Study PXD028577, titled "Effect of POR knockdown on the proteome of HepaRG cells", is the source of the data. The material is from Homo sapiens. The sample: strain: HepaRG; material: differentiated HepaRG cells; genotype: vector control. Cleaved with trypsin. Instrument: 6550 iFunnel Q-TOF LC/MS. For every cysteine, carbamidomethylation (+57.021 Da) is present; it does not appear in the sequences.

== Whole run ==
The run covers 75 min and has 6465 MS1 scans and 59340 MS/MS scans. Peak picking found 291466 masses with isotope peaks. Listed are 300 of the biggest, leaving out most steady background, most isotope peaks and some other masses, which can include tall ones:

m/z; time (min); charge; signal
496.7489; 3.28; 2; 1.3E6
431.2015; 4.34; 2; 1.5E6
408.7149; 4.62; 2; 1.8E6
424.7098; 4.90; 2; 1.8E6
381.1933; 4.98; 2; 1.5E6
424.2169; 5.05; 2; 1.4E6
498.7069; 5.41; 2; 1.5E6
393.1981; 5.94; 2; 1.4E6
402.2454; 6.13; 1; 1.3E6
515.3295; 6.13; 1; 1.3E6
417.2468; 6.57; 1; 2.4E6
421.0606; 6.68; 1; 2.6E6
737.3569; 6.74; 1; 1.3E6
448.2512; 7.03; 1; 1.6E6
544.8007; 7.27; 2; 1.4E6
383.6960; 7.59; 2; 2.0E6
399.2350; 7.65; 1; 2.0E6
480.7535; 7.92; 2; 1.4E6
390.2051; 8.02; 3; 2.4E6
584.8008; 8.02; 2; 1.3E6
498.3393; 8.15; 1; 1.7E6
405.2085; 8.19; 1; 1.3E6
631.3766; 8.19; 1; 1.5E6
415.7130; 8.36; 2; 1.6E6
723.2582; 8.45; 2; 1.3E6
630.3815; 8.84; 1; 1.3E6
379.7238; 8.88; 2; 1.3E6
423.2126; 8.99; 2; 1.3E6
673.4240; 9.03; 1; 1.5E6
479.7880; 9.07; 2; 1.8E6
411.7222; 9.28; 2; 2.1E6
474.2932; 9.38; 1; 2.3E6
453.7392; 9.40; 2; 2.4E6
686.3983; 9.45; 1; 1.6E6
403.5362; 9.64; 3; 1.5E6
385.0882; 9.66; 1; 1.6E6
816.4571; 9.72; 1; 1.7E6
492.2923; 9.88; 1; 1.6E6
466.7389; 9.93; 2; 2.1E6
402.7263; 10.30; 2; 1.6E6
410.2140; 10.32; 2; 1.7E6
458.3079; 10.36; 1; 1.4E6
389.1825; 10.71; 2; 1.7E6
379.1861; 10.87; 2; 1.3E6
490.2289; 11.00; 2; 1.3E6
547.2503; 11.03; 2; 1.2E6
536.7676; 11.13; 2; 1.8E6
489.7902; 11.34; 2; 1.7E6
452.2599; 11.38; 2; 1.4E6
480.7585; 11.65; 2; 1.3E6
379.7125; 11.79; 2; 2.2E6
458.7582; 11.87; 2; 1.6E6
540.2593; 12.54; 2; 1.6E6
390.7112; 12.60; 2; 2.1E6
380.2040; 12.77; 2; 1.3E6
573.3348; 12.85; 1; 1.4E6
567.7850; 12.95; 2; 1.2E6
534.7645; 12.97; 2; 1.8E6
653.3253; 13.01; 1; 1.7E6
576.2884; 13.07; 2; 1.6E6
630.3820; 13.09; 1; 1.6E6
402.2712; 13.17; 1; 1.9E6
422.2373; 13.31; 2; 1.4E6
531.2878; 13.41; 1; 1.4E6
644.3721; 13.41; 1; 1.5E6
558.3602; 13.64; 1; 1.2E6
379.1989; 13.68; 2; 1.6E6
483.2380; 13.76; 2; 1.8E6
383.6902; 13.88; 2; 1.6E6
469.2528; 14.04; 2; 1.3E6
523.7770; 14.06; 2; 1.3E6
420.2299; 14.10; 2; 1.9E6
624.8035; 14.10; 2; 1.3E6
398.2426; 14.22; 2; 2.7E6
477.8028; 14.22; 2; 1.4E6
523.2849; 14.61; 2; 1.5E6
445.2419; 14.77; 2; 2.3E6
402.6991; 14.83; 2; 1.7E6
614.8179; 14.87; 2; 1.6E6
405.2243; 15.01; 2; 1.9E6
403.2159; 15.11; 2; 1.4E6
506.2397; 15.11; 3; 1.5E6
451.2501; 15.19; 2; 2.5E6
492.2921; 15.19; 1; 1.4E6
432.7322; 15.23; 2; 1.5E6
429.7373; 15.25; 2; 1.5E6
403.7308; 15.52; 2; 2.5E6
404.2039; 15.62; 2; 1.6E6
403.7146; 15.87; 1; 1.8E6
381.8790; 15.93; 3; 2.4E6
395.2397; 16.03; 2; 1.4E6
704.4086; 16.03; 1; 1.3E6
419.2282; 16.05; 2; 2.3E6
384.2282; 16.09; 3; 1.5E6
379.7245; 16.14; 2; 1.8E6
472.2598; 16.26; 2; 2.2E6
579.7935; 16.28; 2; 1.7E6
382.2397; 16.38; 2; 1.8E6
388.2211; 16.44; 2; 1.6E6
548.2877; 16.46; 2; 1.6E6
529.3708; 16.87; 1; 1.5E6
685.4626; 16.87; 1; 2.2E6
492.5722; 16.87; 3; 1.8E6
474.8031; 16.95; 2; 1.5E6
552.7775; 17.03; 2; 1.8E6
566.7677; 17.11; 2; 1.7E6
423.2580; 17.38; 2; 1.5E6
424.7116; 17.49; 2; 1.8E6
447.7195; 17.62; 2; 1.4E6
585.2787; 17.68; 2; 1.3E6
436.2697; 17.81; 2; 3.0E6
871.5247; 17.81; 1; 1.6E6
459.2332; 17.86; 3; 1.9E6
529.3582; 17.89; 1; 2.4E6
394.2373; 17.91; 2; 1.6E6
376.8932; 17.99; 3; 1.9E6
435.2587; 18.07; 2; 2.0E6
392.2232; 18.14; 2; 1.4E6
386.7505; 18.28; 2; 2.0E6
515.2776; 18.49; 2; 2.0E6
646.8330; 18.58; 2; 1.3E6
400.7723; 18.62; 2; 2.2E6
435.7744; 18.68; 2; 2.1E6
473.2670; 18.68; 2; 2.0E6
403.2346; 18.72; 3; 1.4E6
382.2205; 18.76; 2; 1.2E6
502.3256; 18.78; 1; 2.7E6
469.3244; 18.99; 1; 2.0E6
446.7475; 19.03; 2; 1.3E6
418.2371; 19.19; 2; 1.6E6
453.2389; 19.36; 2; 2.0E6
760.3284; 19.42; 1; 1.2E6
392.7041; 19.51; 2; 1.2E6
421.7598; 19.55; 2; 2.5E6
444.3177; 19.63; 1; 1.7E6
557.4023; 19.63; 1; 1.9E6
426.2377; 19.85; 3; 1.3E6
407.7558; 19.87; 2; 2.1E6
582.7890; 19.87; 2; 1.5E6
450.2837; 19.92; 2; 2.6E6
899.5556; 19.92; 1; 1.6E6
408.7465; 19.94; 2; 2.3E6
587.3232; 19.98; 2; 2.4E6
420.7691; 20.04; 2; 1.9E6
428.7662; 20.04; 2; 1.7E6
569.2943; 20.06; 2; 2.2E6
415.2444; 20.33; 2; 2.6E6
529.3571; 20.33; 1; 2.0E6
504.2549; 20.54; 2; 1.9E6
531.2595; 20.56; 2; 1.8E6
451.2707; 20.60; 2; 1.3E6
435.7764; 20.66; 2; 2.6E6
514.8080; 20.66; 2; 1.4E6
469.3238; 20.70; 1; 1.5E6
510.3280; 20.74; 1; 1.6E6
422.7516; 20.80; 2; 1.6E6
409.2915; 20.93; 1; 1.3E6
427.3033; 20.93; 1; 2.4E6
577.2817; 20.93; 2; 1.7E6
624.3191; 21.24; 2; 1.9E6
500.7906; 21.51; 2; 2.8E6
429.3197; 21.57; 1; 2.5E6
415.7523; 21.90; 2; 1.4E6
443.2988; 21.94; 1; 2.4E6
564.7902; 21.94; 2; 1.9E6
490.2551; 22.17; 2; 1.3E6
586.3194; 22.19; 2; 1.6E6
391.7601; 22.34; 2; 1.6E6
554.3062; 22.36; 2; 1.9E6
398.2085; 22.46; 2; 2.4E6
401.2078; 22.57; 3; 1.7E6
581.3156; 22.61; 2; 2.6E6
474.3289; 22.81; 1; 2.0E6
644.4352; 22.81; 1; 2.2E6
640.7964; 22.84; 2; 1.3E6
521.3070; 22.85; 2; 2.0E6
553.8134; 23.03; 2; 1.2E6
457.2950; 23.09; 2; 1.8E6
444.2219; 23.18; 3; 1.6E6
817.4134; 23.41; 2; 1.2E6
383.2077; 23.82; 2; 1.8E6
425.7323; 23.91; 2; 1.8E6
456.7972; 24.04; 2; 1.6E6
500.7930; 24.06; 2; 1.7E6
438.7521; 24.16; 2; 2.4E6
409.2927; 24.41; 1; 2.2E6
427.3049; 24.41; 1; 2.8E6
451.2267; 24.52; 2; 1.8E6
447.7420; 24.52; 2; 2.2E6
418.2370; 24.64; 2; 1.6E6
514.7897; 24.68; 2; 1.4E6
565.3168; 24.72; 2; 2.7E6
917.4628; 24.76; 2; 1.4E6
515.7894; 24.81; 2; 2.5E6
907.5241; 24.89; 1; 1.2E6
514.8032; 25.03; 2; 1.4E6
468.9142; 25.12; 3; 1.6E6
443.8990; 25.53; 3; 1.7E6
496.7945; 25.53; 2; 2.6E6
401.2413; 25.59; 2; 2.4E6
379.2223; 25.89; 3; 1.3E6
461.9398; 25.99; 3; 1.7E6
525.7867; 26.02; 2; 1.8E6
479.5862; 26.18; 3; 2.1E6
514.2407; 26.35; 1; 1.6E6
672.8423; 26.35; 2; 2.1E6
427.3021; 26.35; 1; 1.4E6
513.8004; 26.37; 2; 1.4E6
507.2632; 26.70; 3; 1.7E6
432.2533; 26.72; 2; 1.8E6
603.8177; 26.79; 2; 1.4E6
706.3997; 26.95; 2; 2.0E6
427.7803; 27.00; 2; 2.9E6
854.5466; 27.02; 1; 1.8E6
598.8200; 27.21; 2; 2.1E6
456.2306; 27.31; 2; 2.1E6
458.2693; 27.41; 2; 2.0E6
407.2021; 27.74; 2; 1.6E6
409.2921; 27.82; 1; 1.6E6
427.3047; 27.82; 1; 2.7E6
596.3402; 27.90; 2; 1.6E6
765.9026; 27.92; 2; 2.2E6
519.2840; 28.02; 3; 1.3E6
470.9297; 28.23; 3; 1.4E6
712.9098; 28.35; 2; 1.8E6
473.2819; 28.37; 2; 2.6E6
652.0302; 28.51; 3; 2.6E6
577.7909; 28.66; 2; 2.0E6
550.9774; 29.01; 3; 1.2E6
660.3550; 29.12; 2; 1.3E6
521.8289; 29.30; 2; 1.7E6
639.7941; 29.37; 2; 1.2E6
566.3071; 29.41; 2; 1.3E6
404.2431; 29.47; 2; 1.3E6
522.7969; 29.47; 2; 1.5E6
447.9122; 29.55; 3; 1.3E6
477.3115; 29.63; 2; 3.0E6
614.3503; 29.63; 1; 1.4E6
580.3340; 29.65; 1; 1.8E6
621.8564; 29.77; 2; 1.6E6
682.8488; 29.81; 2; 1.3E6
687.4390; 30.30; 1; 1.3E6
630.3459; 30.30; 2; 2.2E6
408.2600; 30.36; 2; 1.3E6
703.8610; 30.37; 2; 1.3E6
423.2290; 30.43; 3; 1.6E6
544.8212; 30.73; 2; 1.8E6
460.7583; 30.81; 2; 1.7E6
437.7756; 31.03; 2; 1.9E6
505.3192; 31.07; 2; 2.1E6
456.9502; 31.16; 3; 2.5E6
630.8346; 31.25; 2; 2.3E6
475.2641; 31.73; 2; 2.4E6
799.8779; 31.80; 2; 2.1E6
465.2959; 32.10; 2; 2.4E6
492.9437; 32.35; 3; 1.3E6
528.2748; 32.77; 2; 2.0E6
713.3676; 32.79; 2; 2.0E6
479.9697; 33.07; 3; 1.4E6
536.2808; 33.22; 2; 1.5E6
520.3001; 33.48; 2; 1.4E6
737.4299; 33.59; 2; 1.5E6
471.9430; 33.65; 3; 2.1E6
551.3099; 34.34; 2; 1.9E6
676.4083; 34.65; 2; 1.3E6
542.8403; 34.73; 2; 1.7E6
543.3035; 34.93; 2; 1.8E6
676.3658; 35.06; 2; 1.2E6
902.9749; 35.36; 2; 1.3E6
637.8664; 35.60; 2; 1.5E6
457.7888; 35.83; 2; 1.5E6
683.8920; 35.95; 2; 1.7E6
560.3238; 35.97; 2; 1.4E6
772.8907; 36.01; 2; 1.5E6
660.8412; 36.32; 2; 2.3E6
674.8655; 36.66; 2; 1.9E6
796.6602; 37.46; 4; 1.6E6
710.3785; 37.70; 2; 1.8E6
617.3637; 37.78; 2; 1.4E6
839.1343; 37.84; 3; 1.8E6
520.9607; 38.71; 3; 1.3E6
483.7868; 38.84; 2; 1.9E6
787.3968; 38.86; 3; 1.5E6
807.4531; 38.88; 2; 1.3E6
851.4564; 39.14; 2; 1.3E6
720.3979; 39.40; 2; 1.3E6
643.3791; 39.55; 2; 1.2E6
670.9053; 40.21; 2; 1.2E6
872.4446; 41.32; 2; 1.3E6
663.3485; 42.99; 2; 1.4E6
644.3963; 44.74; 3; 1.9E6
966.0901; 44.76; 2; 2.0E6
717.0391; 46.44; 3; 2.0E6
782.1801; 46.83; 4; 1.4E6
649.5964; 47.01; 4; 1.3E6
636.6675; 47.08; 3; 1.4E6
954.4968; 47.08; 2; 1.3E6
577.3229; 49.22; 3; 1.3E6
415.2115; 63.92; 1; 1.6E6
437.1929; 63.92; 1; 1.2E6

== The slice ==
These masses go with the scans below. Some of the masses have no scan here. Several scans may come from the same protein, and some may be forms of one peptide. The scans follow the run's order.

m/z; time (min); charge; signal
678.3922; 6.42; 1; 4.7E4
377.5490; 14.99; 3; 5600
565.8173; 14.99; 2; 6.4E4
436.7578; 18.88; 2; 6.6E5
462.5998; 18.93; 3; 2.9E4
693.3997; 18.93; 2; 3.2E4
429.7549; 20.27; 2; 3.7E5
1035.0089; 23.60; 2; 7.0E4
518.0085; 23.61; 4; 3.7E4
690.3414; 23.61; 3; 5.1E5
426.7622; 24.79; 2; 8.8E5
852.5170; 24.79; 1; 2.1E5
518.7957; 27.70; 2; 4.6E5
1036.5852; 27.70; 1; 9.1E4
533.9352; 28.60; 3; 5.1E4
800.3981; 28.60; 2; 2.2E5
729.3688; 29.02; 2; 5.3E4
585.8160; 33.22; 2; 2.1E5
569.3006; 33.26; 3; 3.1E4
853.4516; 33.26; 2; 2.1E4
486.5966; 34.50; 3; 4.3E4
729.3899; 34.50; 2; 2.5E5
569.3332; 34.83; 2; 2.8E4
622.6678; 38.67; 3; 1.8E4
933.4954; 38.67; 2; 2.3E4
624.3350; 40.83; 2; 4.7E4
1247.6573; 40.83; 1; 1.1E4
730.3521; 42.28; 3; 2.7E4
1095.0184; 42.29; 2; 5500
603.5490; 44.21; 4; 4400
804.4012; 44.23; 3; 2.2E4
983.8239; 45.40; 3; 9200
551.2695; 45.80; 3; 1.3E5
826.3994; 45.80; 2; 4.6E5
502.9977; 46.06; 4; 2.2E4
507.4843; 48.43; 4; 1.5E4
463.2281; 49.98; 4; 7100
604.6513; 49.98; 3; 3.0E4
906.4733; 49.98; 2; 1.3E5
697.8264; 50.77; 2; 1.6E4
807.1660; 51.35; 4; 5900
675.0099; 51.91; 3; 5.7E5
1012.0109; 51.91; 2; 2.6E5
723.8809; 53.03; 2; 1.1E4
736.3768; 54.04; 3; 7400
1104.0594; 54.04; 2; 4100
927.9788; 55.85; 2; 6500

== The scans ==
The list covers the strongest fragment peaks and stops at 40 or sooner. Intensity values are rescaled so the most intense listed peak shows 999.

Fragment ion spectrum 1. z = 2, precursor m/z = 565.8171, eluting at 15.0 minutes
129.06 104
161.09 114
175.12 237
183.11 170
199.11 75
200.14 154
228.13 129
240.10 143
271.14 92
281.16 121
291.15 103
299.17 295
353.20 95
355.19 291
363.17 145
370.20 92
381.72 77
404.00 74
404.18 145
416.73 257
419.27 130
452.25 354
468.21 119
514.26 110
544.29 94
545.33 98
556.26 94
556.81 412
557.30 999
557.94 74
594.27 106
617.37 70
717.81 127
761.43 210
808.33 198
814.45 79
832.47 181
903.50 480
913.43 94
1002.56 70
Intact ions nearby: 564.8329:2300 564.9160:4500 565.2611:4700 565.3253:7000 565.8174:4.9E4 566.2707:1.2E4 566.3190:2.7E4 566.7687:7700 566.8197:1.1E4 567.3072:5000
Match: QVAAGSSNLKR [high, 99%]
Protein: Aldehyde dehydrogenase, mitochondrial (ALDH2, P05091)
Peak labels: 129.06 internal AG, 175.12 y1, 200.14 a2, 228.13 b2, 281.16 b3-H2O, 299.17 b3, 370.20 b4, 416.73 y8++, 452.25 y9++, 514.26 b6, 556.81 parent-H2O++, 557.30 parent-NH3++, 617.37 y5, 761.43 y7, 814.45 y8-H2O, 832.47 y8, 903.50 y9, 1002.56 y10

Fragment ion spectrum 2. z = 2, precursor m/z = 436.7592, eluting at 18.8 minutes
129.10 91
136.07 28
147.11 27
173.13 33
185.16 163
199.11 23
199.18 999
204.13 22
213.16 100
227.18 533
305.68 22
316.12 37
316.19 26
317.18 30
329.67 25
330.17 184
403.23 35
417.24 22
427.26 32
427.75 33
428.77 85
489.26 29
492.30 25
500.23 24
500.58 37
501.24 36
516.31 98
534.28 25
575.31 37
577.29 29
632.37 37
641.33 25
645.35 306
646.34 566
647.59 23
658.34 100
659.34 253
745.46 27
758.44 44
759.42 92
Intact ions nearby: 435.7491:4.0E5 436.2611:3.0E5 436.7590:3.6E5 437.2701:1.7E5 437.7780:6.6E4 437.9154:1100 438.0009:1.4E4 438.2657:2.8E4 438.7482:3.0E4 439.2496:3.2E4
Match: ILADEALK [low, 55%]
Peak labels: 129.10 y1-H2O, 147.11 y1, 199.18 a2, 227.18 b2, 316.12 internal ADE, 427.75 parent-H2O++, 575.31 y5, 646.34 y6, 759.42 y7

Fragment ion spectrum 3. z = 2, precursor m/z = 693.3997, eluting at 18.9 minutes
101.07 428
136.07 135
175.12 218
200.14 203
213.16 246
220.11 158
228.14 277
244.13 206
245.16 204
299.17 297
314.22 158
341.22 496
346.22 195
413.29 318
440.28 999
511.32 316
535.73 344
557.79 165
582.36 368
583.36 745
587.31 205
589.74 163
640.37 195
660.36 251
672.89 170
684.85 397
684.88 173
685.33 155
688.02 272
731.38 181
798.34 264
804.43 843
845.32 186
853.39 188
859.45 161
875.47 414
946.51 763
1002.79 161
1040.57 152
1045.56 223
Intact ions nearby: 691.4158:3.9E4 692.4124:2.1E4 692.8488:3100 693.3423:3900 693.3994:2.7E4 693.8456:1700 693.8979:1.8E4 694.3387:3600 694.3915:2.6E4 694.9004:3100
Match: VIQVAAGSSNLK(+43.01)R [fairly high, 90%]
Protein: Aldehyde dehydrogenase, mitochondrial (ALDH2, P05091)
Peak labels: 101.07 immonium Q, 175.12 y1, 213.16 b2, 228.14 internal QV, 341.22 b3, 346.22 y2, 440.28 b4, 511.32 b5, 582.36 b6, 587.31 y11++, 684.88 parent-NH3++, 804.43 y7, 875.47 y8, 946.51 y9, 1040.57 b11, 1045.56 y10

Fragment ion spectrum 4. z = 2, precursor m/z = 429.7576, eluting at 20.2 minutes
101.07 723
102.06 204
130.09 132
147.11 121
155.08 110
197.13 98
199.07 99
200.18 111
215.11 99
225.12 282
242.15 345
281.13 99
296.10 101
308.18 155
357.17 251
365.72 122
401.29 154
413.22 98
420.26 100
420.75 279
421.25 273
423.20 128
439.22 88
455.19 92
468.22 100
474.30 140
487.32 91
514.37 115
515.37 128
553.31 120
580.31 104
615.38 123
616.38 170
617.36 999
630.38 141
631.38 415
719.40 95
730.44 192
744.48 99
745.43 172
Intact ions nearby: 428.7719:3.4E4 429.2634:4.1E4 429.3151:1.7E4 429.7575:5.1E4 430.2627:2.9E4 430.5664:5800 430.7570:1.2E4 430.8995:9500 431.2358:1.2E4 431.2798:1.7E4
Match: LQKQVDK [low, 40%] or LQDLAK(+43.01)K [very low, 20%]
More than one peptide fits the precursor and some of the fragments.
Peak labels (first sequence): 101.07 immonium Q, 130.09 y1-NH3, 147.11 y1, 225.12 b2-NH3, 242.15 b2, 420.75 parent-H2O++, 421.25 parent-NH3++, 617.36 y5, 745.43 y6

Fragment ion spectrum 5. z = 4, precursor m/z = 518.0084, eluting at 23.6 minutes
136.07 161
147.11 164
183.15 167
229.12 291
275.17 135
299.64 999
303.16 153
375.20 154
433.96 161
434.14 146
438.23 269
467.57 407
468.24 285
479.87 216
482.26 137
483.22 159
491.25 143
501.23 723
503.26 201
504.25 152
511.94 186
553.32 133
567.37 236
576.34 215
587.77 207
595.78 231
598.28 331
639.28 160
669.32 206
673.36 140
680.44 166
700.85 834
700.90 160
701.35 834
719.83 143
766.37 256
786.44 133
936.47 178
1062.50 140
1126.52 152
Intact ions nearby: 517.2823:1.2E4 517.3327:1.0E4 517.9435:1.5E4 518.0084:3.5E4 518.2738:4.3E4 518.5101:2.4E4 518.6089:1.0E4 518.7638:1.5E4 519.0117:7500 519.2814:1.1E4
Match: LGQSDPAPLQHQMDIYQK [high, 99%]
Protein: Transketolase (TKT, P29401)
Peak labels: 136.07 immonium Y, 147.11 y1, 229.12 internal DI, 275.17 y2, 438.23 y3, 467.57 y11+++, 483.22 b5-H2O, 491.25 y12+++, 501.23 b5, 595.78 y9++, 598.28 b6, 669.32 b7, 700.85 y11++, 701.35 y11++ isotope, 766.37 b8, 1062.50 y8

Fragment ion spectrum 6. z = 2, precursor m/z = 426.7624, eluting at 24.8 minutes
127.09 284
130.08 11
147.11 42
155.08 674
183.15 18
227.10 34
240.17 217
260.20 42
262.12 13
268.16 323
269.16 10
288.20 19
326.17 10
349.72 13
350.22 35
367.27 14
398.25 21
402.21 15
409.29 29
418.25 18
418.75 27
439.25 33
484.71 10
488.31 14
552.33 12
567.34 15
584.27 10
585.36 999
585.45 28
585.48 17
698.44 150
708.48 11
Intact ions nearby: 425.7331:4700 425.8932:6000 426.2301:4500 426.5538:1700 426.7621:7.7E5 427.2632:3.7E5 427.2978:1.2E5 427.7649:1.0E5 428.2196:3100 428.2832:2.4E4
Match: KHMPVLK [fairly high, 90%]
Protein: N-chimaerin (CHN1, P15882)
Peak labels: 130.08 y1-NH3, 147.11 y1, 260.20 y2, 418.25 parent-NH3++

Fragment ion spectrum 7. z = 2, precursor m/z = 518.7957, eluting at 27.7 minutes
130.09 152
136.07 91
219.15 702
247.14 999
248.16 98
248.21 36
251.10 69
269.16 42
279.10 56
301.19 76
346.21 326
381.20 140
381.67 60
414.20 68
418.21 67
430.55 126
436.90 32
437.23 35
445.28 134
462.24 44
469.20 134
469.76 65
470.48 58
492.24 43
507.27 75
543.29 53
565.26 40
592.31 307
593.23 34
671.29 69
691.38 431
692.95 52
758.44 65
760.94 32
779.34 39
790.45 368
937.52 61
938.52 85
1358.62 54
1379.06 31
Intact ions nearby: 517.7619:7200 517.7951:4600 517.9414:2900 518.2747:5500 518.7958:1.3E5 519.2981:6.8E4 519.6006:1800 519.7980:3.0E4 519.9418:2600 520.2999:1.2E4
Match: VFVVGVGMTK [high, 99%]
Protein: Sterol carrier protein 2 (SCP2, P22307)
Peak labels: 130.09 y1-NH3, 219.15 a2, 247.14 b2, 248.16 y2, 346.21 b3, 418.21 y4-H2O, 445.28 b4, 592.31 y6, 691.38 y7, 790.45 y8, 937.52 y9

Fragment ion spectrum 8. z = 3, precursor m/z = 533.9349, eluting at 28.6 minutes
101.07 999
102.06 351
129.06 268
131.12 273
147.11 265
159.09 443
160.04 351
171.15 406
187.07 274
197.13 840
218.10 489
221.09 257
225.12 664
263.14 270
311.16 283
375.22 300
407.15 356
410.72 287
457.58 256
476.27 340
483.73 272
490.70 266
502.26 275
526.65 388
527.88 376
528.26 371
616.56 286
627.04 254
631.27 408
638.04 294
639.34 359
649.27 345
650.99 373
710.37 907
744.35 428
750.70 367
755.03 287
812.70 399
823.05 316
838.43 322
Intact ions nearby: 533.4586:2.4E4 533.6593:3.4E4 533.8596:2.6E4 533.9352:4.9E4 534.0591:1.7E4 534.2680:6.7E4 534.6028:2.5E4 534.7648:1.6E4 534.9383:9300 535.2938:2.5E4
Match: ELGEYGLQAYTEVK [high, 99%]
Protein: Aldehyde dehydrogenase, mitochondrial (ALDH2, P05091)
Peak labels: 101.07 immonium Q, 102.06 a1, 147.11 y1, 225.12 b2-H2O, 311.16 y5-H2O++, 375.22 y3, 407.15 internal GEYG, 410.72 y7-H2O++, 476.27 y4, 528.26 parent-NH3+++, 631.27 b6-H2O, 639.34 y5, 649.27 b6, 710.37 y6, 744.35 b7-H2O, 838.43 y7

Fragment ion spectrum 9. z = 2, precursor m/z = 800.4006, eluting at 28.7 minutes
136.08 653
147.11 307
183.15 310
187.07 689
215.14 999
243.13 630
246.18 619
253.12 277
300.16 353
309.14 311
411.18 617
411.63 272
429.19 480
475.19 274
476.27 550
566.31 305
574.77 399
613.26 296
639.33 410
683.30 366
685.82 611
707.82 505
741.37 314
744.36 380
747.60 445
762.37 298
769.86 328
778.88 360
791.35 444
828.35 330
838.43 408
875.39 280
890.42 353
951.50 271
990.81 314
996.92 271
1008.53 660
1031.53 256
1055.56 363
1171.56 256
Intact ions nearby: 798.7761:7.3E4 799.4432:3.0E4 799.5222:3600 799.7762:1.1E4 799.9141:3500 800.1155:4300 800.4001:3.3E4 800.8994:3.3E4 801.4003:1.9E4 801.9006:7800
Same neutral mass as scan 8, in a different charge state and at about the same time. Shared peaks include scan 8's y1, y4, y5 and y7.
Match: ELGEYGLQAYTEVK [high, 99%]
Protein: Aldehyde dehydrogenase, mitochondrial (ALDH2, P05091)
Peak labels: 136.08 immonium Y, 147.11 y1, 187.07 internal GE, 215.14 a2, 243.13 b2, 246.18 y2, 300.16 b3, 411.18 b4-H2O, 429.19 b4, 476.27 y4, 639.33 y5, 744.36 b7-H2O, 762.37 b7, 838.43 y7, 890.42 b8, 951.50 y8, 1008.53 y9

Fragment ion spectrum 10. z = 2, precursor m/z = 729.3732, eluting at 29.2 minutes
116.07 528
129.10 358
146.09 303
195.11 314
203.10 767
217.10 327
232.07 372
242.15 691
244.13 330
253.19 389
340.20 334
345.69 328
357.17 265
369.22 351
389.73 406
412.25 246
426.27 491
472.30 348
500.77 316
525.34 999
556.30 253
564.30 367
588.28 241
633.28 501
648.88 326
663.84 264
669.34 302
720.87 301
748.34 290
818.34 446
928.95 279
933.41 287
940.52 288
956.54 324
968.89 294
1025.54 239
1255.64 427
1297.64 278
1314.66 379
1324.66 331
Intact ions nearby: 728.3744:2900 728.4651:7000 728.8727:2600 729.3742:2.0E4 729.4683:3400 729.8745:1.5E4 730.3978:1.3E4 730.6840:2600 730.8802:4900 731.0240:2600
Match: LQALVNSLCAGQSP [fairly high, 90%]
Protein: Nicotinate phosphoribosyltransferase (NAPRT, Q6XQN6)
Peak labels: 116.07 y1, 203.10 y2, 242.15 b2, 412.25 internal QALV, 426.27 b4, 525.34 b5, 720.87 parent-NH3++, 933.41 y9, 1255.64 b12, 1324.66 b13-H2O

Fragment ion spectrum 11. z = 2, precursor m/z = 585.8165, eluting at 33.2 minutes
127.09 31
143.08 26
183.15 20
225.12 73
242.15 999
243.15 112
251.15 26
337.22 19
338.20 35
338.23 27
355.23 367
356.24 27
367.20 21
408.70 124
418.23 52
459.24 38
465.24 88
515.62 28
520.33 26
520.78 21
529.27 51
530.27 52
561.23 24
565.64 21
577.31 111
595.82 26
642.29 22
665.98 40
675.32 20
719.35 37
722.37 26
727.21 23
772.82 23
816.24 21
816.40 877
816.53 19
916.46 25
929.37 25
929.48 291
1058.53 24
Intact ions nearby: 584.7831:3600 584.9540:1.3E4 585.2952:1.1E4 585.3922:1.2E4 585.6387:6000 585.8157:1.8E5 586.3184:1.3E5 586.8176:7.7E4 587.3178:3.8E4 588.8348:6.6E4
Match: IQLPWDSVGR [fairly high, 90%]
Protein: Hydroxymethylglutaryl-CoA synthase, mitochondrial (HMGCS2, P54868)
Peak labels: 225.12 b2-NH3, 242.15 b2, 337.22 b3-H2O, 338.20 b3-NH3, 355.23 b3, 408.70 y7++, 465.24 y8++, 529.27 y9++, 577.31 parent-NH3++, 642.29 internal PWDSVG, 719.35 y6, 816.40 y7, 929.48 y8

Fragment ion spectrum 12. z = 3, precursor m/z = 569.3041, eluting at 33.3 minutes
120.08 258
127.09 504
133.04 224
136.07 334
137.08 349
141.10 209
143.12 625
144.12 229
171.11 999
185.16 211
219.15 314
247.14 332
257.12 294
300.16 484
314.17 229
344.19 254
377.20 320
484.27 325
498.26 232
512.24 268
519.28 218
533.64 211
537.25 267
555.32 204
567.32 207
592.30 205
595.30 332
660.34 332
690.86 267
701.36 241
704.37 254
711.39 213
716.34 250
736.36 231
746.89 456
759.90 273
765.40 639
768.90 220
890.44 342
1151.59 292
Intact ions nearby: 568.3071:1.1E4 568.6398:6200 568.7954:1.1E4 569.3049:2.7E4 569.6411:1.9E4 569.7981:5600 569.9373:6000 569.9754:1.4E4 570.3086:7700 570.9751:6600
Match: AVELAANTK(+43.01)GICFIR [fairly high, 90%]
Protein: Transketolase (TKT, P29401)
Peak labels: 120.08 immonium F, 133.04 immonium C(cam), 143.12 a2, 171.11 b2, 257.12 internal AAN, 300.16 b3, 314.17 internal ELA, 484.27 b5, 519.28 y8++, 555.32 b6, 595.30 y4, 701.36 b13-NH3++, 759.90 y13-NH3++, 765.40 y6, 1151.59 y9

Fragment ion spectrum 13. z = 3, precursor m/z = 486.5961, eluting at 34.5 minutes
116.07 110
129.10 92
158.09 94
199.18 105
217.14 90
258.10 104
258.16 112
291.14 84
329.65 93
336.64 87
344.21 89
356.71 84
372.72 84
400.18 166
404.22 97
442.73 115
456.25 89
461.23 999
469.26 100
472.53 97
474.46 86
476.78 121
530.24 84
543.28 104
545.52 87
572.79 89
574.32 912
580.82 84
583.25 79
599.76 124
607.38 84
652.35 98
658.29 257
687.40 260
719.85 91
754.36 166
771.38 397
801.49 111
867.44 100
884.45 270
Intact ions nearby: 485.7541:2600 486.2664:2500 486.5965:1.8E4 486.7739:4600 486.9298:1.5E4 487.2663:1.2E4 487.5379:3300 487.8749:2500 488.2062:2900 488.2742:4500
Match: NPFGNAGLLLGEAGK [fairly high, 90%]
Protein: Very long-chain specific acyl-CoA dehydrogenase, mitochondrial (ACADVL, P49748)
Peak labels: 129.10 y1-H2O, 344.21 y7++, 404.22 y4, 461.23 y5, 530.24 b5, 574.32 y6, 583.25 b6-H2O, 658.29 b7, 687.40 y7, 754.36 b8-NH3, 771.38 b8, 867.44 b9-NH3, 884.45 b9

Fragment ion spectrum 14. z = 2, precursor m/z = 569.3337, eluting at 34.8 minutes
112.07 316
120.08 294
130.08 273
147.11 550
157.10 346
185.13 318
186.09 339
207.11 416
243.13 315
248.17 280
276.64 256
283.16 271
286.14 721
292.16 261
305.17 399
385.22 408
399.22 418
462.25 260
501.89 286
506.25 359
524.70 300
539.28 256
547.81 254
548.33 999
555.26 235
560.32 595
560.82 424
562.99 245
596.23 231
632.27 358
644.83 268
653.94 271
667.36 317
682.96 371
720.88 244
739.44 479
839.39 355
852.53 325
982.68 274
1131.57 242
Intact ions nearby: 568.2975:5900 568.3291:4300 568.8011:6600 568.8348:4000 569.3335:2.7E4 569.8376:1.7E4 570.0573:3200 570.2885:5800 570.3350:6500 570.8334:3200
Match: (+43.01)-LEILQIHTK [fairly high, 90%]
Protein: Transitional endoplasmic reticulum ATPase (VCP, P55072)
Peak labels: 130.08 y1-NH3, 147.11 y1, 157.10 b1, 248.17 y2, 286.14 b2, 305.17 y5-NH3++, 385.22 y3, 399.22 b3, 560.32 parent-H2O++, 560.82 parent-NH3++, 739.44 y6, 852.53 y7

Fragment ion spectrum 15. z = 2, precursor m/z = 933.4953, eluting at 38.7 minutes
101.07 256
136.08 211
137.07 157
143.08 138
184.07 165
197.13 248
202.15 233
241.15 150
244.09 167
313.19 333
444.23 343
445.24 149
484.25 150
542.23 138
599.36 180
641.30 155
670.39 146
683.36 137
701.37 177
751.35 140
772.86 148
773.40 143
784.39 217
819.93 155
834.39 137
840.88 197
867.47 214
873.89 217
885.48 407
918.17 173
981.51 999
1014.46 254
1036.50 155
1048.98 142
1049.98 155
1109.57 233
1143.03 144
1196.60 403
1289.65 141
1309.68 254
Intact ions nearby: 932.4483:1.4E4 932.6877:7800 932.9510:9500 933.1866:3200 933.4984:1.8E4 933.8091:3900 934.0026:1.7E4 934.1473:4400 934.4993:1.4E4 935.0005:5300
Match: ALQMLLSQPVTYQAFR [fairly high, 90%]
Protein: Bcl-2-like protein 13 (BCL2L13, Q9BXK5)
Peak labels: 101.07 immonium Q, 136.08 immonium Y, 197.13 internal PV, 313.19 b3, 444.23 b4, 445.24 internal MLLS, 670.39 b6, 867.47 b8-H2O, 885.48 b8, 981.51 y8, 1109.57 y9, 1196.60 y10, 1309.68 y11

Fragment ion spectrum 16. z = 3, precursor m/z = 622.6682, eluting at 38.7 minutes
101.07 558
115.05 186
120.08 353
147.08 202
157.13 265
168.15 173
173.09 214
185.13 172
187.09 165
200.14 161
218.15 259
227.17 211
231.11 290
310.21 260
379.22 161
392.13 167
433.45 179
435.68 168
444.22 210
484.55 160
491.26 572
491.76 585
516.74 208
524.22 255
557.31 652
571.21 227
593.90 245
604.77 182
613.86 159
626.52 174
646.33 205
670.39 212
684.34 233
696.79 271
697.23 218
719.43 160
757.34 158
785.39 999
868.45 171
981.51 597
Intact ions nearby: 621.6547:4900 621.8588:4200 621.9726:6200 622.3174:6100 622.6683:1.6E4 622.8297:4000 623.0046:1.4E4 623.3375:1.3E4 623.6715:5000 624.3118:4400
Same neutral mass as scan 15, in a different charge state and at about the same time. Recurring here: scan 15's b4, b6 and y8.
Match: ALQMLLSQPVTYQAFR [fairly high, 90%]
Protein: Bcl-2-like protein 13 (BCL2L13, Q9BXK5)
Peak labels: 101.07 immonium Q, 120.08 immonium F, 157.13 a2, 185.13 b2, 444.22 b4, 491.26 y8++, 491.76 y8++ isotope, 557.31 b5, 646.33 y11-H2O++, 670.39 b6, 684.34 y5, 785.39 y6, 868.45 b8-NH3, 981.51 y8

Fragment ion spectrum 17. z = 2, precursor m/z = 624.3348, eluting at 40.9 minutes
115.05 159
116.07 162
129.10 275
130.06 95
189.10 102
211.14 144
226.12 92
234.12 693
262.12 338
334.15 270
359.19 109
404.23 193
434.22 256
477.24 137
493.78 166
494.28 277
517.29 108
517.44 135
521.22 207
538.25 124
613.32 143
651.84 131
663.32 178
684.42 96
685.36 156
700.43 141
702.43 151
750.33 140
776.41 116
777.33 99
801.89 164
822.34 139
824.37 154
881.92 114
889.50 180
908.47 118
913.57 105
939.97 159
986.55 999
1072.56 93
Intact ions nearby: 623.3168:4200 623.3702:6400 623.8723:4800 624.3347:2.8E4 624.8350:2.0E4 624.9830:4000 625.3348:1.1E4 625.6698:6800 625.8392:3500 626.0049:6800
Match: NFPLLMQAWK [high, 99%]
Protein: Aldehyde dehydrogenase, mitochondrial (ALDH2, P05091)
Peak labels: 129.10 y1-H2O, 234.12 a2, 262.12 b2, 404.23 y3, 493.78 y8++, 663.32 y5, 776.41 y6, 889.50 y7, 986.55 y8

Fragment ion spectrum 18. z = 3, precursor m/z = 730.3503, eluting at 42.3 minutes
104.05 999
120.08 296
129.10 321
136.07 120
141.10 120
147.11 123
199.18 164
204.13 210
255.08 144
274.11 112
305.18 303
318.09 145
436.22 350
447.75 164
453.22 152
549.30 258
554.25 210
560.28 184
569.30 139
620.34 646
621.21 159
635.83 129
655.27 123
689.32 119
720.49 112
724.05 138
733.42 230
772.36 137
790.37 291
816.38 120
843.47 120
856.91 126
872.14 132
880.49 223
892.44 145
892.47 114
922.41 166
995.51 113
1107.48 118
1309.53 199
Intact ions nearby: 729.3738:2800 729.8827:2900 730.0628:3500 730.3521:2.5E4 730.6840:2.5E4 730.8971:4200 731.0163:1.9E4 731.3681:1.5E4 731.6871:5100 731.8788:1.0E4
Match: KADCTITMADSDFLALMTGK [high, 99%]
Protein: Sterol carrier protein 2 (SCP2, P22307)
Peak labels: 104.05 immonium M, 120.08 immonium F, 129.10 y1-H2O, 147.11 y1, 204.13 y2, 305.18 y3, 436.22 y4, 549.30 y5, 554.25 b10++, 620.34 y6, 655.27 b12++, 689.32 b6, 733.42 y7, 772.36 b7-H2O, 790.37 b7, 880.49 y8, 995.51 y9, 1107.48 b10, 1309.53 b12

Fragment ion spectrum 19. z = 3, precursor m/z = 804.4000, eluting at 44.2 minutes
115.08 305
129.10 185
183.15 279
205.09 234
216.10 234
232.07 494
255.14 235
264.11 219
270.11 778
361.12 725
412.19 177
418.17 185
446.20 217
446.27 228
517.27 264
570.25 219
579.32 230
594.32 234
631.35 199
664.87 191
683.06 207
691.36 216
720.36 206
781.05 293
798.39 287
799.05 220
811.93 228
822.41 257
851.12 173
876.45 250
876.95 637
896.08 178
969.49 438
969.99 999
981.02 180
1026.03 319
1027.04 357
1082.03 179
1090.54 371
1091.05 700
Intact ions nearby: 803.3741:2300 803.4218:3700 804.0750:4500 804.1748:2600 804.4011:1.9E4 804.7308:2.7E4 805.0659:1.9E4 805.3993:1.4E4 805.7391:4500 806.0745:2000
Match: ACELWEQILQDHPTDMLALK [fairly high, 90%]
Protein: Tetratricopeptide repeat protein 38 (TTC38, Q5R3I4)
Peak labels: 232.07 b2, 361.12 b3, 691.36 y12++, 798.39 parent-H2O+++, 811.93 y14++, 876.45 y15++, 969.49 y16++, 969.99 y16++ isotope, 1026.03 y17++, 1082.03 y18-NH3++, 1090.54 y18++

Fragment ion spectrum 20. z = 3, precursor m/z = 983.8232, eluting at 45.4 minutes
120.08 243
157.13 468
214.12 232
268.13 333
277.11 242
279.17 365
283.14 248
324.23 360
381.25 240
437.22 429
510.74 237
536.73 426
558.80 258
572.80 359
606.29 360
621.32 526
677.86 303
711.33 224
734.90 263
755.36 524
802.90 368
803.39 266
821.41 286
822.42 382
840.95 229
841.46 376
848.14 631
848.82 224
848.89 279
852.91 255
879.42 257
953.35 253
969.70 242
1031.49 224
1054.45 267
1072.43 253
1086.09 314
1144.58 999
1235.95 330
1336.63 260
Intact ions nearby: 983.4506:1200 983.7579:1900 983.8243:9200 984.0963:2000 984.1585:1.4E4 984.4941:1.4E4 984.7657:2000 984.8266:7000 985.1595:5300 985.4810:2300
Match: AIYHSLGMTGIPIINVNNNCATGSTALF [fairly high, 90%]
Protein: Sterol carrier protein 2 (SCP2, P22307)
Peak labels: 120.08 immonium F, 157.13 a2, 279.17 y2, 324.23 internal IPI, 381.25 internal GIPI, 437.22 b8++, 572.80 b11++, 621.32 b12++, 677.86 b13++, 840.95 b16++, 1031.49 b10, 1144.58 b11

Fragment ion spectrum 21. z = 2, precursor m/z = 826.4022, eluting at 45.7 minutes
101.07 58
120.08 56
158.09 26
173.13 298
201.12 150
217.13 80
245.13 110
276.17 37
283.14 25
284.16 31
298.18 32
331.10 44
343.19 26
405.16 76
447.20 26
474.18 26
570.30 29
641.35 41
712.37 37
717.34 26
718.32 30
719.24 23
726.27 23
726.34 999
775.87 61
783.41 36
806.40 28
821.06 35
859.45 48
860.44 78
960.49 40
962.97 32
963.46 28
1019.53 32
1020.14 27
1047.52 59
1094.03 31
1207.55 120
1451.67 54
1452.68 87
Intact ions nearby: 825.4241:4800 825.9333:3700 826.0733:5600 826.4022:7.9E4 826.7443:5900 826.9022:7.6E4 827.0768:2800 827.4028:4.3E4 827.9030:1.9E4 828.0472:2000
Match: TVPFCSTFAAFFTR [high, 99%]
Protein: Transketolase (TKT, P29401)
Peak labels: 120.08 immonium F, 158.09 y1-NH3, 173.13 a2, 201.12 b2, 217.13 internal PF-CO, 245.13 internal PF, 276.17 y2, 298.18 b3, 405.16 internal PFC, 570.30 y4, 641.35 y5, 712.37 y6, 717.34 y12-H2O++, 726.34 y12++, 775.87 y13++, 859.45 y7, 960.49 y8, 1047.52 y9, 1207.55 y10, 1451.67 y12, 1452.68 y12 isotope

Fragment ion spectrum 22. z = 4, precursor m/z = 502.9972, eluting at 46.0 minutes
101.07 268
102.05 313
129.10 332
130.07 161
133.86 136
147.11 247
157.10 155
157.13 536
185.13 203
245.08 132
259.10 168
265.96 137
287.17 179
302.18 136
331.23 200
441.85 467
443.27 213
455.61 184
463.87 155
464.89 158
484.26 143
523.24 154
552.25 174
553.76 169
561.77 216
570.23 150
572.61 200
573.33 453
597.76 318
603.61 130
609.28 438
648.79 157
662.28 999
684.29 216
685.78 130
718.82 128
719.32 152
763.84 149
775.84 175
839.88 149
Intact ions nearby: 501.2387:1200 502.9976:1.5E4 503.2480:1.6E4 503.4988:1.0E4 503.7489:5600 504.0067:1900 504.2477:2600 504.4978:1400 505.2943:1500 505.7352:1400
Match: ALNALCDGLIDELNQALK + a calcium ion in place of two protons (+37.947 Da) (site open) [low, 40%]
Protein: Enoyl-CoA hydratase, mitochondrial (ECHS1, P30084), if the peptide is right
Peak labels: 101.07 immonium Q, 102.05 immonium E, 129.10 y1-H2O, 147.11 y1, 157.13 a2, 185.13 b2, 287.17 y5++, 331.23 y3, 573.33 y5, 763.84 y13++

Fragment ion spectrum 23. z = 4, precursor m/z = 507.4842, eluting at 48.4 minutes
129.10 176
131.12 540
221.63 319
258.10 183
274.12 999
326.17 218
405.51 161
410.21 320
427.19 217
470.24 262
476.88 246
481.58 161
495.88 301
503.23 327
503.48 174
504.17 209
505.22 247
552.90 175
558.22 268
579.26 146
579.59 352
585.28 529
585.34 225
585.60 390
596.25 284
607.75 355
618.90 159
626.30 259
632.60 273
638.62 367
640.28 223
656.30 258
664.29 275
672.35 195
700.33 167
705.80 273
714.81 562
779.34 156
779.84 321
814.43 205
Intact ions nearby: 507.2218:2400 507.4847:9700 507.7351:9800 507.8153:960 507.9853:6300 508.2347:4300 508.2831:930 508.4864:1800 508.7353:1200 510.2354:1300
Match: ICPVETLVEEAIQCAEK with a calcium ion in place of two protons (+37.947 Da); the site is not settled [low, 40%]
Protein: Enoyl-CoA hydratase, mitochondrial (ECHS1, P30084), if the peptide is right
Peak labels: 274.12 b2, 410.21 y7++, 470.24 b4, 503.23 parent-NH3++++, 558.22 y9++, 607.75 y10++, 664.29 y11++, 700.33 b6, 714.81 y12++, 779.34 y13++

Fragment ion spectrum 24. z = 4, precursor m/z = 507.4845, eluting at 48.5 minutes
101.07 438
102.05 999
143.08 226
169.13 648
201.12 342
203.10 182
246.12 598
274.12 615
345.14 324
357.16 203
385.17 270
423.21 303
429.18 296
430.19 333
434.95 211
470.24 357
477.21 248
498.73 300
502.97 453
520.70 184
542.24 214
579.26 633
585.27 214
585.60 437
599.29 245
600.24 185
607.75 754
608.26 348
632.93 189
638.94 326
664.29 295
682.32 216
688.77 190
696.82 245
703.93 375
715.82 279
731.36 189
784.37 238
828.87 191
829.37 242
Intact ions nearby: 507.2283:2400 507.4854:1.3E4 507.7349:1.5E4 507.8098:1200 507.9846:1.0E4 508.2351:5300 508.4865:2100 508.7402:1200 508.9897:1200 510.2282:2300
Match: ICPVETLVEEAIQCAEK with a calcium ion in place of two protons (+37.947 Da) (unlocalised) [low, 40%]
Protein: Enoyl-CoA hydratase, mitochondrial (ECHS1, P30084), if the peptide is right
Peak labels: 102.05 immonium E, 246.12 a2, 274.12 b2, 357.16 internal CPV, 429.18 y7++, 470.24 b4, 502.97 parent-H2O++++, 599.29 b5, 607.75 y10++, 664.29 y11++, 682.32 b6-H2O, 828.87 y14++, 829.37 y14++ isotope

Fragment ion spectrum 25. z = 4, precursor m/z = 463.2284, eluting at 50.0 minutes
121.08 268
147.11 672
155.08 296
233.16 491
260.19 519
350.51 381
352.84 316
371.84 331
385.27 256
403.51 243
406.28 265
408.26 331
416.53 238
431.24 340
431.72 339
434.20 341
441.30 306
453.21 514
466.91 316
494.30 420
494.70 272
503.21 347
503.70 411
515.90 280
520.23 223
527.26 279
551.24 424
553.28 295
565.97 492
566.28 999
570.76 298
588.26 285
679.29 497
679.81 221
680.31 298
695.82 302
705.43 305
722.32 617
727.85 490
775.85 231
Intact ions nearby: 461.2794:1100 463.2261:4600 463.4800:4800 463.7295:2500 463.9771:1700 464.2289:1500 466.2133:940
Match: GPGLFFILPCTDSFIK plus a potassium ion in place of a proton (+37.956 Da), site not determined [low, 40%]
Protein: Stomatin (STOM, P27105), if the peptide is right
Peak labels: 147.11 y1, 155.08 b2, 260.19 y2, 494.30 y4, 494.70 y8-NH3++, 503.21 y8++, 551.24 y9-NH3++

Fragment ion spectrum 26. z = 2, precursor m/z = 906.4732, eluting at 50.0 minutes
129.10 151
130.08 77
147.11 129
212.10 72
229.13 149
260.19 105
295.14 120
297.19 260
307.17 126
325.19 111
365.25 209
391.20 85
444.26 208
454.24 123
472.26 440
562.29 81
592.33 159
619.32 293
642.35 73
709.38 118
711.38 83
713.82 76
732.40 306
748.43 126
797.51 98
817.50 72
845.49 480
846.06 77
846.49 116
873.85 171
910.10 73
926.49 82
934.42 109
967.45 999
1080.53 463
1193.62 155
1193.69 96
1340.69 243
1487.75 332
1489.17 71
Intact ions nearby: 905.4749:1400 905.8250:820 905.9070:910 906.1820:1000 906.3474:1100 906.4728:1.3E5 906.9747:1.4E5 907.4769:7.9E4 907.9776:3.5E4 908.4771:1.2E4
Match: GPGLFFILPCTDSFIK [high, 99%]
Protein: Stomatin (STOM, P27105)
Peak labels: 129.10 y1-H2O, 130.08 y1-NH3, 147.11 y1, 212.10 b3, 260.19 y2, 297.19 a4, 307.17 b4-H2O, 325.19 b4, 444.26 a5, 454.24 b5-H2O, 472.26 b5, 619.32 b6, 732.40 b7, 817.50 a8, 845.49 b8, 967.45 y8, 1080.53 y9, 1193.62 y10, 1340.69 y11, 1487.75 y12

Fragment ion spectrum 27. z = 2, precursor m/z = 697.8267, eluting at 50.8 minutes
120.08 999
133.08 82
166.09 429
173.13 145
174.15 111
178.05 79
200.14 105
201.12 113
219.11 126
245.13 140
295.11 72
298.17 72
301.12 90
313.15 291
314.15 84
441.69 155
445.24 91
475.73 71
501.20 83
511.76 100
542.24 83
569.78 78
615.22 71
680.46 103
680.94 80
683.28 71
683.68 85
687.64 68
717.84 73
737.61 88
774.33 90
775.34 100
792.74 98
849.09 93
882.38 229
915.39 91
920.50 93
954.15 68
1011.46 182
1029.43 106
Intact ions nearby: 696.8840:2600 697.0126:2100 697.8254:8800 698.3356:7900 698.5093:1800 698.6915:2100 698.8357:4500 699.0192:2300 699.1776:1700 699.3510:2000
Compared with scan 21, the neutral mass is about 257.15 Da lighter. Recurring here: that scan's b2 and b3. Shifted by that mass: that scan's y4 to 313.15 (y2 here).
Match: TVPFCSTFAAFF [high, 99%]
Protein: Transketolase (TKT, P29401)
Peak labels: 120.08 immonium F, 166.09 y1, 173.13 a2, 201.12 b2, 219.11 internal FA, 245.13 internal PF, 298.17 b3, 313.15 y2, 445.24 b4, 775.34 b7-H2O, 1011.46 b9

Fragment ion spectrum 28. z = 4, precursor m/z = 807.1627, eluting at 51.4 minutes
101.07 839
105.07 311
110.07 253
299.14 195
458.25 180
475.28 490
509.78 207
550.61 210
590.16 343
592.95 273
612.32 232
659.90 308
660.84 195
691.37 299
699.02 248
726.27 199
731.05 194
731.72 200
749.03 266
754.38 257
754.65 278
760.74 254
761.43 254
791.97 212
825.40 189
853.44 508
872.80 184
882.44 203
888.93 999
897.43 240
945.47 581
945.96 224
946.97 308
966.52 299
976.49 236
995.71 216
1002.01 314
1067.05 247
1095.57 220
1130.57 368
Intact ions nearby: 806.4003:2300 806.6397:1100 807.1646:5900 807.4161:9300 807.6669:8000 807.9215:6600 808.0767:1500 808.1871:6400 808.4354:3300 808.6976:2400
Match: ESWHGKPLPK(+43.01)NMAEQIIQEIYSQIQSK [very low, 15%] or (+43.01)-ESWHGKPLPKNMAEQIIQEIYSQIQSK [very low, 10%] or ESWHGK(+43.01)PLPKNMAEQIIQEIYSQIQSK [very low, 5%]
The site of the modification is ambiguous.
Protein: Transketolase (TKT, P29401), if the peptide is right
Peak labels (first sequence): 101.07 immonium Q, 110.07 immonium H, 475.28 y4, 592.95 b15+++, 612.32 y10++, 853.44 y7, 888.93 b15++, 945.47 b16++, 966.52 y8, 1002.01 b17++, 1095.57 y9, 1130.57 b19++

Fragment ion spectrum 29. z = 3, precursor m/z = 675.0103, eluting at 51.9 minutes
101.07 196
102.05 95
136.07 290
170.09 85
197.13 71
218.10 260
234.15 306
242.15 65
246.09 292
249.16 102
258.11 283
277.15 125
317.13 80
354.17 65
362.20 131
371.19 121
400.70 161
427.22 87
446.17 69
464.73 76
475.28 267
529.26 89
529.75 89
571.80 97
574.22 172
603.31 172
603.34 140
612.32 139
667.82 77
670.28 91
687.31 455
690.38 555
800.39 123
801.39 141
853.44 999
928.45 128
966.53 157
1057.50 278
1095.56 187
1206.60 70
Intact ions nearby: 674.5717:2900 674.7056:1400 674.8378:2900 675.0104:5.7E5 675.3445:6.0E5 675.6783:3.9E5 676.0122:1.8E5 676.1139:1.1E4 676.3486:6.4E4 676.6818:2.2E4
Match: NMAEQIIQEIYSQIQSK [high, 99%]
Protein: Transketolase (TKT, P29401)
Peak labels: 101.07 immonium Q, 102.05 immonium E, 136.07 immonium Y, 218.10 a2, 234.15 y2, 242.15 internal QI, 246.09 b2, 249.16 internal IY-CO, 258.11 internal EQ, 277.15 internal IY, 317.13 b3, 362.20 y3, 371.19 internal EQI, 427.22 y7++, 446.17 b4, 475.28 y4, 574.22 b5, 603.31 y10-H2O++, 603.34 y5, 612.32 y10++, 670.28 b6-NH3, 687.31 b6, 690.38 y6, 800.39 b7, 853.44 y7, 928.45 b8, 966.53 y8, 1057.50 b9, 1095.56 y9, 1206.60 y10-NH3

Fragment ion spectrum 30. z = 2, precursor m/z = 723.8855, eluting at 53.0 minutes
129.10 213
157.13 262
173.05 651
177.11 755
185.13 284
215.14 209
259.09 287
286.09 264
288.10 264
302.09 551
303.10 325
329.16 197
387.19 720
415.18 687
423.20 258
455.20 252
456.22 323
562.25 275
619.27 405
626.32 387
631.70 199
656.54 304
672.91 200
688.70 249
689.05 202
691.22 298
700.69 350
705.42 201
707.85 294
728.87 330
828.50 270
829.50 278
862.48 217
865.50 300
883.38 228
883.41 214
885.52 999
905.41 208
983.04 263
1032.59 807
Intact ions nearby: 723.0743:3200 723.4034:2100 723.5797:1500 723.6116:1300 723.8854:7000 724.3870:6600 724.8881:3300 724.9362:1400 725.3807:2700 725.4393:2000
Match: (+43.01)-EEIFGPVMQILK [low, 40%]
Protein: Aldehyde dehydrogenase, mitochondrial (ALDH2, P05091), if the peptide is right
Peak labels: 173.05 b1, 302.09 b2, 387.19 a3, 415.18 b3, 562.25 b4, 619.27 b5, 828.50 y7, 829.50 y7 isotope, 885.52 y8, 1032.59 y9

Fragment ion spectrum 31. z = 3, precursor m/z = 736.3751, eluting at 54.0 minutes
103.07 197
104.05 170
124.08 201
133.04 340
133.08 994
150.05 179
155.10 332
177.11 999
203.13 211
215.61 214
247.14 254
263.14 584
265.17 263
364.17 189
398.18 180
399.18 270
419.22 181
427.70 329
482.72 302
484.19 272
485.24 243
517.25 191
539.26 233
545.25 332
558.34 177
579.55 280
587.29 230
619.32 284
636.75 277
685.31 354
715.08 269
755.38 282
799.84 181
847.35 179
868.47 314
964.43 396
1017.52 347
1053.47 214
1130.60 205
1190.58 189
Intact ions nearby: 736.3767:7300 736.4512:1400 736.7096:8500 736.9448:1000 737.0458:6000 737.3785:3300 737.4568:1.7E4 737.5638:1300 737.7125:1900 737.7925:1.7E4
Match: HEPVGVCGQIIPWNFPLLM [fairly high, 90%]
Protein: Aldehyde dehydrogenase, mitochondrial (ALDH2, P05091)
Peak labels: 104.05 immonium M, 133.04 immonium C(cam), 150.05 y1, 263.14 y2, 398.18 internal PWN, 482.72 b9++, 539.26 b10++, 545.25 internal PWNF, 619.32 b6, 755.38 internal PWNFPL, 964.43 b9, 1017.52 y8, 1130.60 y9, 1190.58 b11

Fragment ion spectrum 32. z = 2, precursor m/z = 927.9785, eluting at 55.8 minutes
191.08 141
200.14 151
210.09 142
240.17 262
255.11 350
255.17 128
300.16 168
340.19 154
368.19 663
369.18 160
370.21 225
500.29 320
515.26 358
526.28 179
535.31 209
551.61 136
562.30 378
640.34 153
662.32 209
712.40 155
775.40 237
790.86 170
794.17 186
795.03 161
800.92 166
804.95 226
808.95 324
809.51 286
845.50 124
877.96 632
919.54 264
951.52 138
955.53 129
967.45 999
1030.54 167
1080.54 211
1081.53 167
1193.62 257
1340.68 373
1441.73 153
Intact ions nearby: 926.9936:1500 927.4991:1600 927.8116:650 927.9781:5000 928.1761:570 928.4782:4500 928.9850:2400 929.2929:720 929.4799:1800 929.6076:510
Match: (+43.01)-GPGLFFILPCTDSFIK [low, 40%]
Protein: Stomatin (STOM, P27105), if the peptide is right
Peak labels: 255.11 b3, 340.19 a4, 368.19 b4, 515.26 b5, 562.30 internal PGLFF, 662.32 b6, 775.40 b7, 800.92 y13++, 877.96 y15++, 967.45 y8, 1080.54 y9, 1193.62 y10, 1340.68 y11

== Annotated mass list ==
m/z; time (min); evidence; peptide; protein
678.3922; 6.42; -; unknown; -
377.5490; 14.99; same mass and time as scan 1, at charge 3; QVAAGSSNLKR; ALDH2
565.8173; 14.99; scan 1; QVAAGSSNLKR; ALDH2
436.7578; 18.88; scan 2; ILADEALK (uncertain); -
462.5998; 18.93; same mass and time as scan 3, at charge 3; VIQVAAGSSNLK(+43.01)R; ALDH2
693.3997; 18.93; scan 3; VIQVAAGSSNLK(+43.01)R; ALDH2
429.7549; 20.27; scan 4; LQKQVDK (only a guess); -
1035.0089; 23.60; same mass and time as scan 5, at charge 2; LGQSDPAPLQHQMDIYQK; TKT
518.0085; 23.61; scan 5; LGQSDPAPLQHQMDIYQK; TKT
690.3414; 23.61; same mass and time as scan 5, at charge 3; LGQSDPAPLQHQMDIYQK; TKT
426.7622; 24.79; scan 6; KHMPVLK; CHN1
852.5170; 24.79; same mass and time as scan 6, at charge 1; KHMPVLK; CHN1
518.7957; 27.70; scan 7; VFVVGVGMTK; SCP2
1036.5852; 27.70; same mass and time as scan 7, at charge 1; VFVVGVGMTK; SCP2
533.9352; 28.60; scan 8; ELGEYGLQAYTEVK; ALDH2
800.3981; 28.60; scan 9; ELGEYGLQAYTEVK; ALDH2
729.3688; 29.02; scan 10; LQALVNSLCAGQSP; NAPRT
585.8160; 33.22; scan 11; IQLPWDSVGR; HMGCS2
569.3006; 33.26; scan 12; AVELAANTK(+43.01)GICFIR; TKT
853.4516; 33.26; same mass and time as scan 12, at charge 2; AVELAANTK(+43.01)GICFIR; TKT
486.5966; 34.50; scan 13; NPFGNAGLLLGEAGK; ACADVL
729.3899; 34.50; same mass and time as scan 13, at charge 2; NPFGNAGLLLGEAGK; ACADVL
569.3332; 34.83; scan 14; (+43.01)-LEILQIHTK; VCP
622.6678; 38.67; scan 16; ALQMLLSQPVTYQAFR; BCL2L13
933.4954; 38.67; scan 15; ALQMLLSQPVTYQAFR; BCL2L13
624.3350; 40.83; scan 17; NFPLLMQAWK; ALDH2
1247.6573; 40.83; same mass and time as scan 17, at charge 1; NFPLLMQAWK; ALDH2
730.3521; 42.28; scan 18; KADCTITMADSDFLALMTGK; SCP2
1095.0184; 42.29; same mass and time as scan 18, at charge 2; KADCTITMADSDFLALMTGK; SCP2
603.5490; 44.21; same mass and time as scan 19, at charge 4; ACELWEQILQDHPTDMLALK; TTC38
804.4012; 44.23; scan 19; ACELWEQILQDHPTDMLALK; TTC38
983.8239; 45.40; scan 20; AIYHSLGMTGIPIINVNNNCATGSTALF; SCP2
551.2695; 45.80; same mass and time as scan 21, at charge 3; TVPFCSTFAAFFTR; TKT
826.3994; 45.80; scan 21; TVPFCSTFAAFFTR; TKT
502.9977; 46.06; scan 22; ALNALCDGLIDELNQALK with a calcium ion in place of two protons (+37.947 Da) (unlocalised) (only a guess); ECHS1, if the peptide is right
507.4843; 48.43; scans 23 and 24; ICPVETLVEEAIQCAEK and a calcium ion in place of two protons (+37.947 Da), position not fixed by the fragments (only a guess); ECHS1, if the peptide is right
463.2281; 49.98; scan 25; GPGLFFILPCTDSFIK and a potassium ion in place of a proton (+37.956 Da), position not fixed by the fragments (only a guess); STOM, if the peptide is right
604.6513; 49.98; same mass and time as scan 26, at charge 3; GPGLFFILPCTDSFIK; STOM
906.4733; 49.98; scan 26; GPGLFFILPCTDSFIK; STOM
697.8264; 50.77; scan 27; TVPFCSTFAAFF; TKT
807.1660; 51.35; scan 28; ESWHGKPLPK(+43.01)NMAEQIIQEIYSQIQSK (only a guess); TKT, if the peptide is right
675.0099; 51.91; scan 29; NMAEQIIQEIYSQIQSK; TKT
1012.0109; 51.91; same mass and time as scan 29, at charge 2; NMAEQIIQEIYSQIQSK; TKT
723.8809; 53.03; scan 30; (+43.01)-EEIFGPVMQILK (only a guess); ALDH2, if the peptide is right
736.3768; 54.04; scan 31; HEPVGVCGQIIPWNFPLLM; ALDH2
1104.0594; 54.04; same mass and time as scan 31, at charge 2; HEPVGVCGQIIPWNFPLLM; ALDH2
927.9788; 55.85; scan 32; (+43.01)-GPGLFFILPCTDSFIK (only a guess); STOM, if the peptide is right

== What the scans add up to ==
- Scans 1, 3, 8, 9, 17 and 31: 5 peptides of Aldehyde dehydrogenase, mitochondrial (ALDH2, P05091). These scans cover residues 173-195, 269-281 and 493-506 of its 517 residues. Scan 30 may belong here too.
- Scans 5, 12, 21, 27 and 29: 5 peptides of Transketolase (TKT, P29401). These scans cover residues 187-204, 265-281, 382-395 and 457-471 of its 623 residues. Scan 28 may belong here too.
- Scans 7, 18 and 20: 3 peptides of Sterol carrier protein 2 (SCP2, P22307). These scans cover residues 14-23, 75-102 and 492-511 of its 547 residues.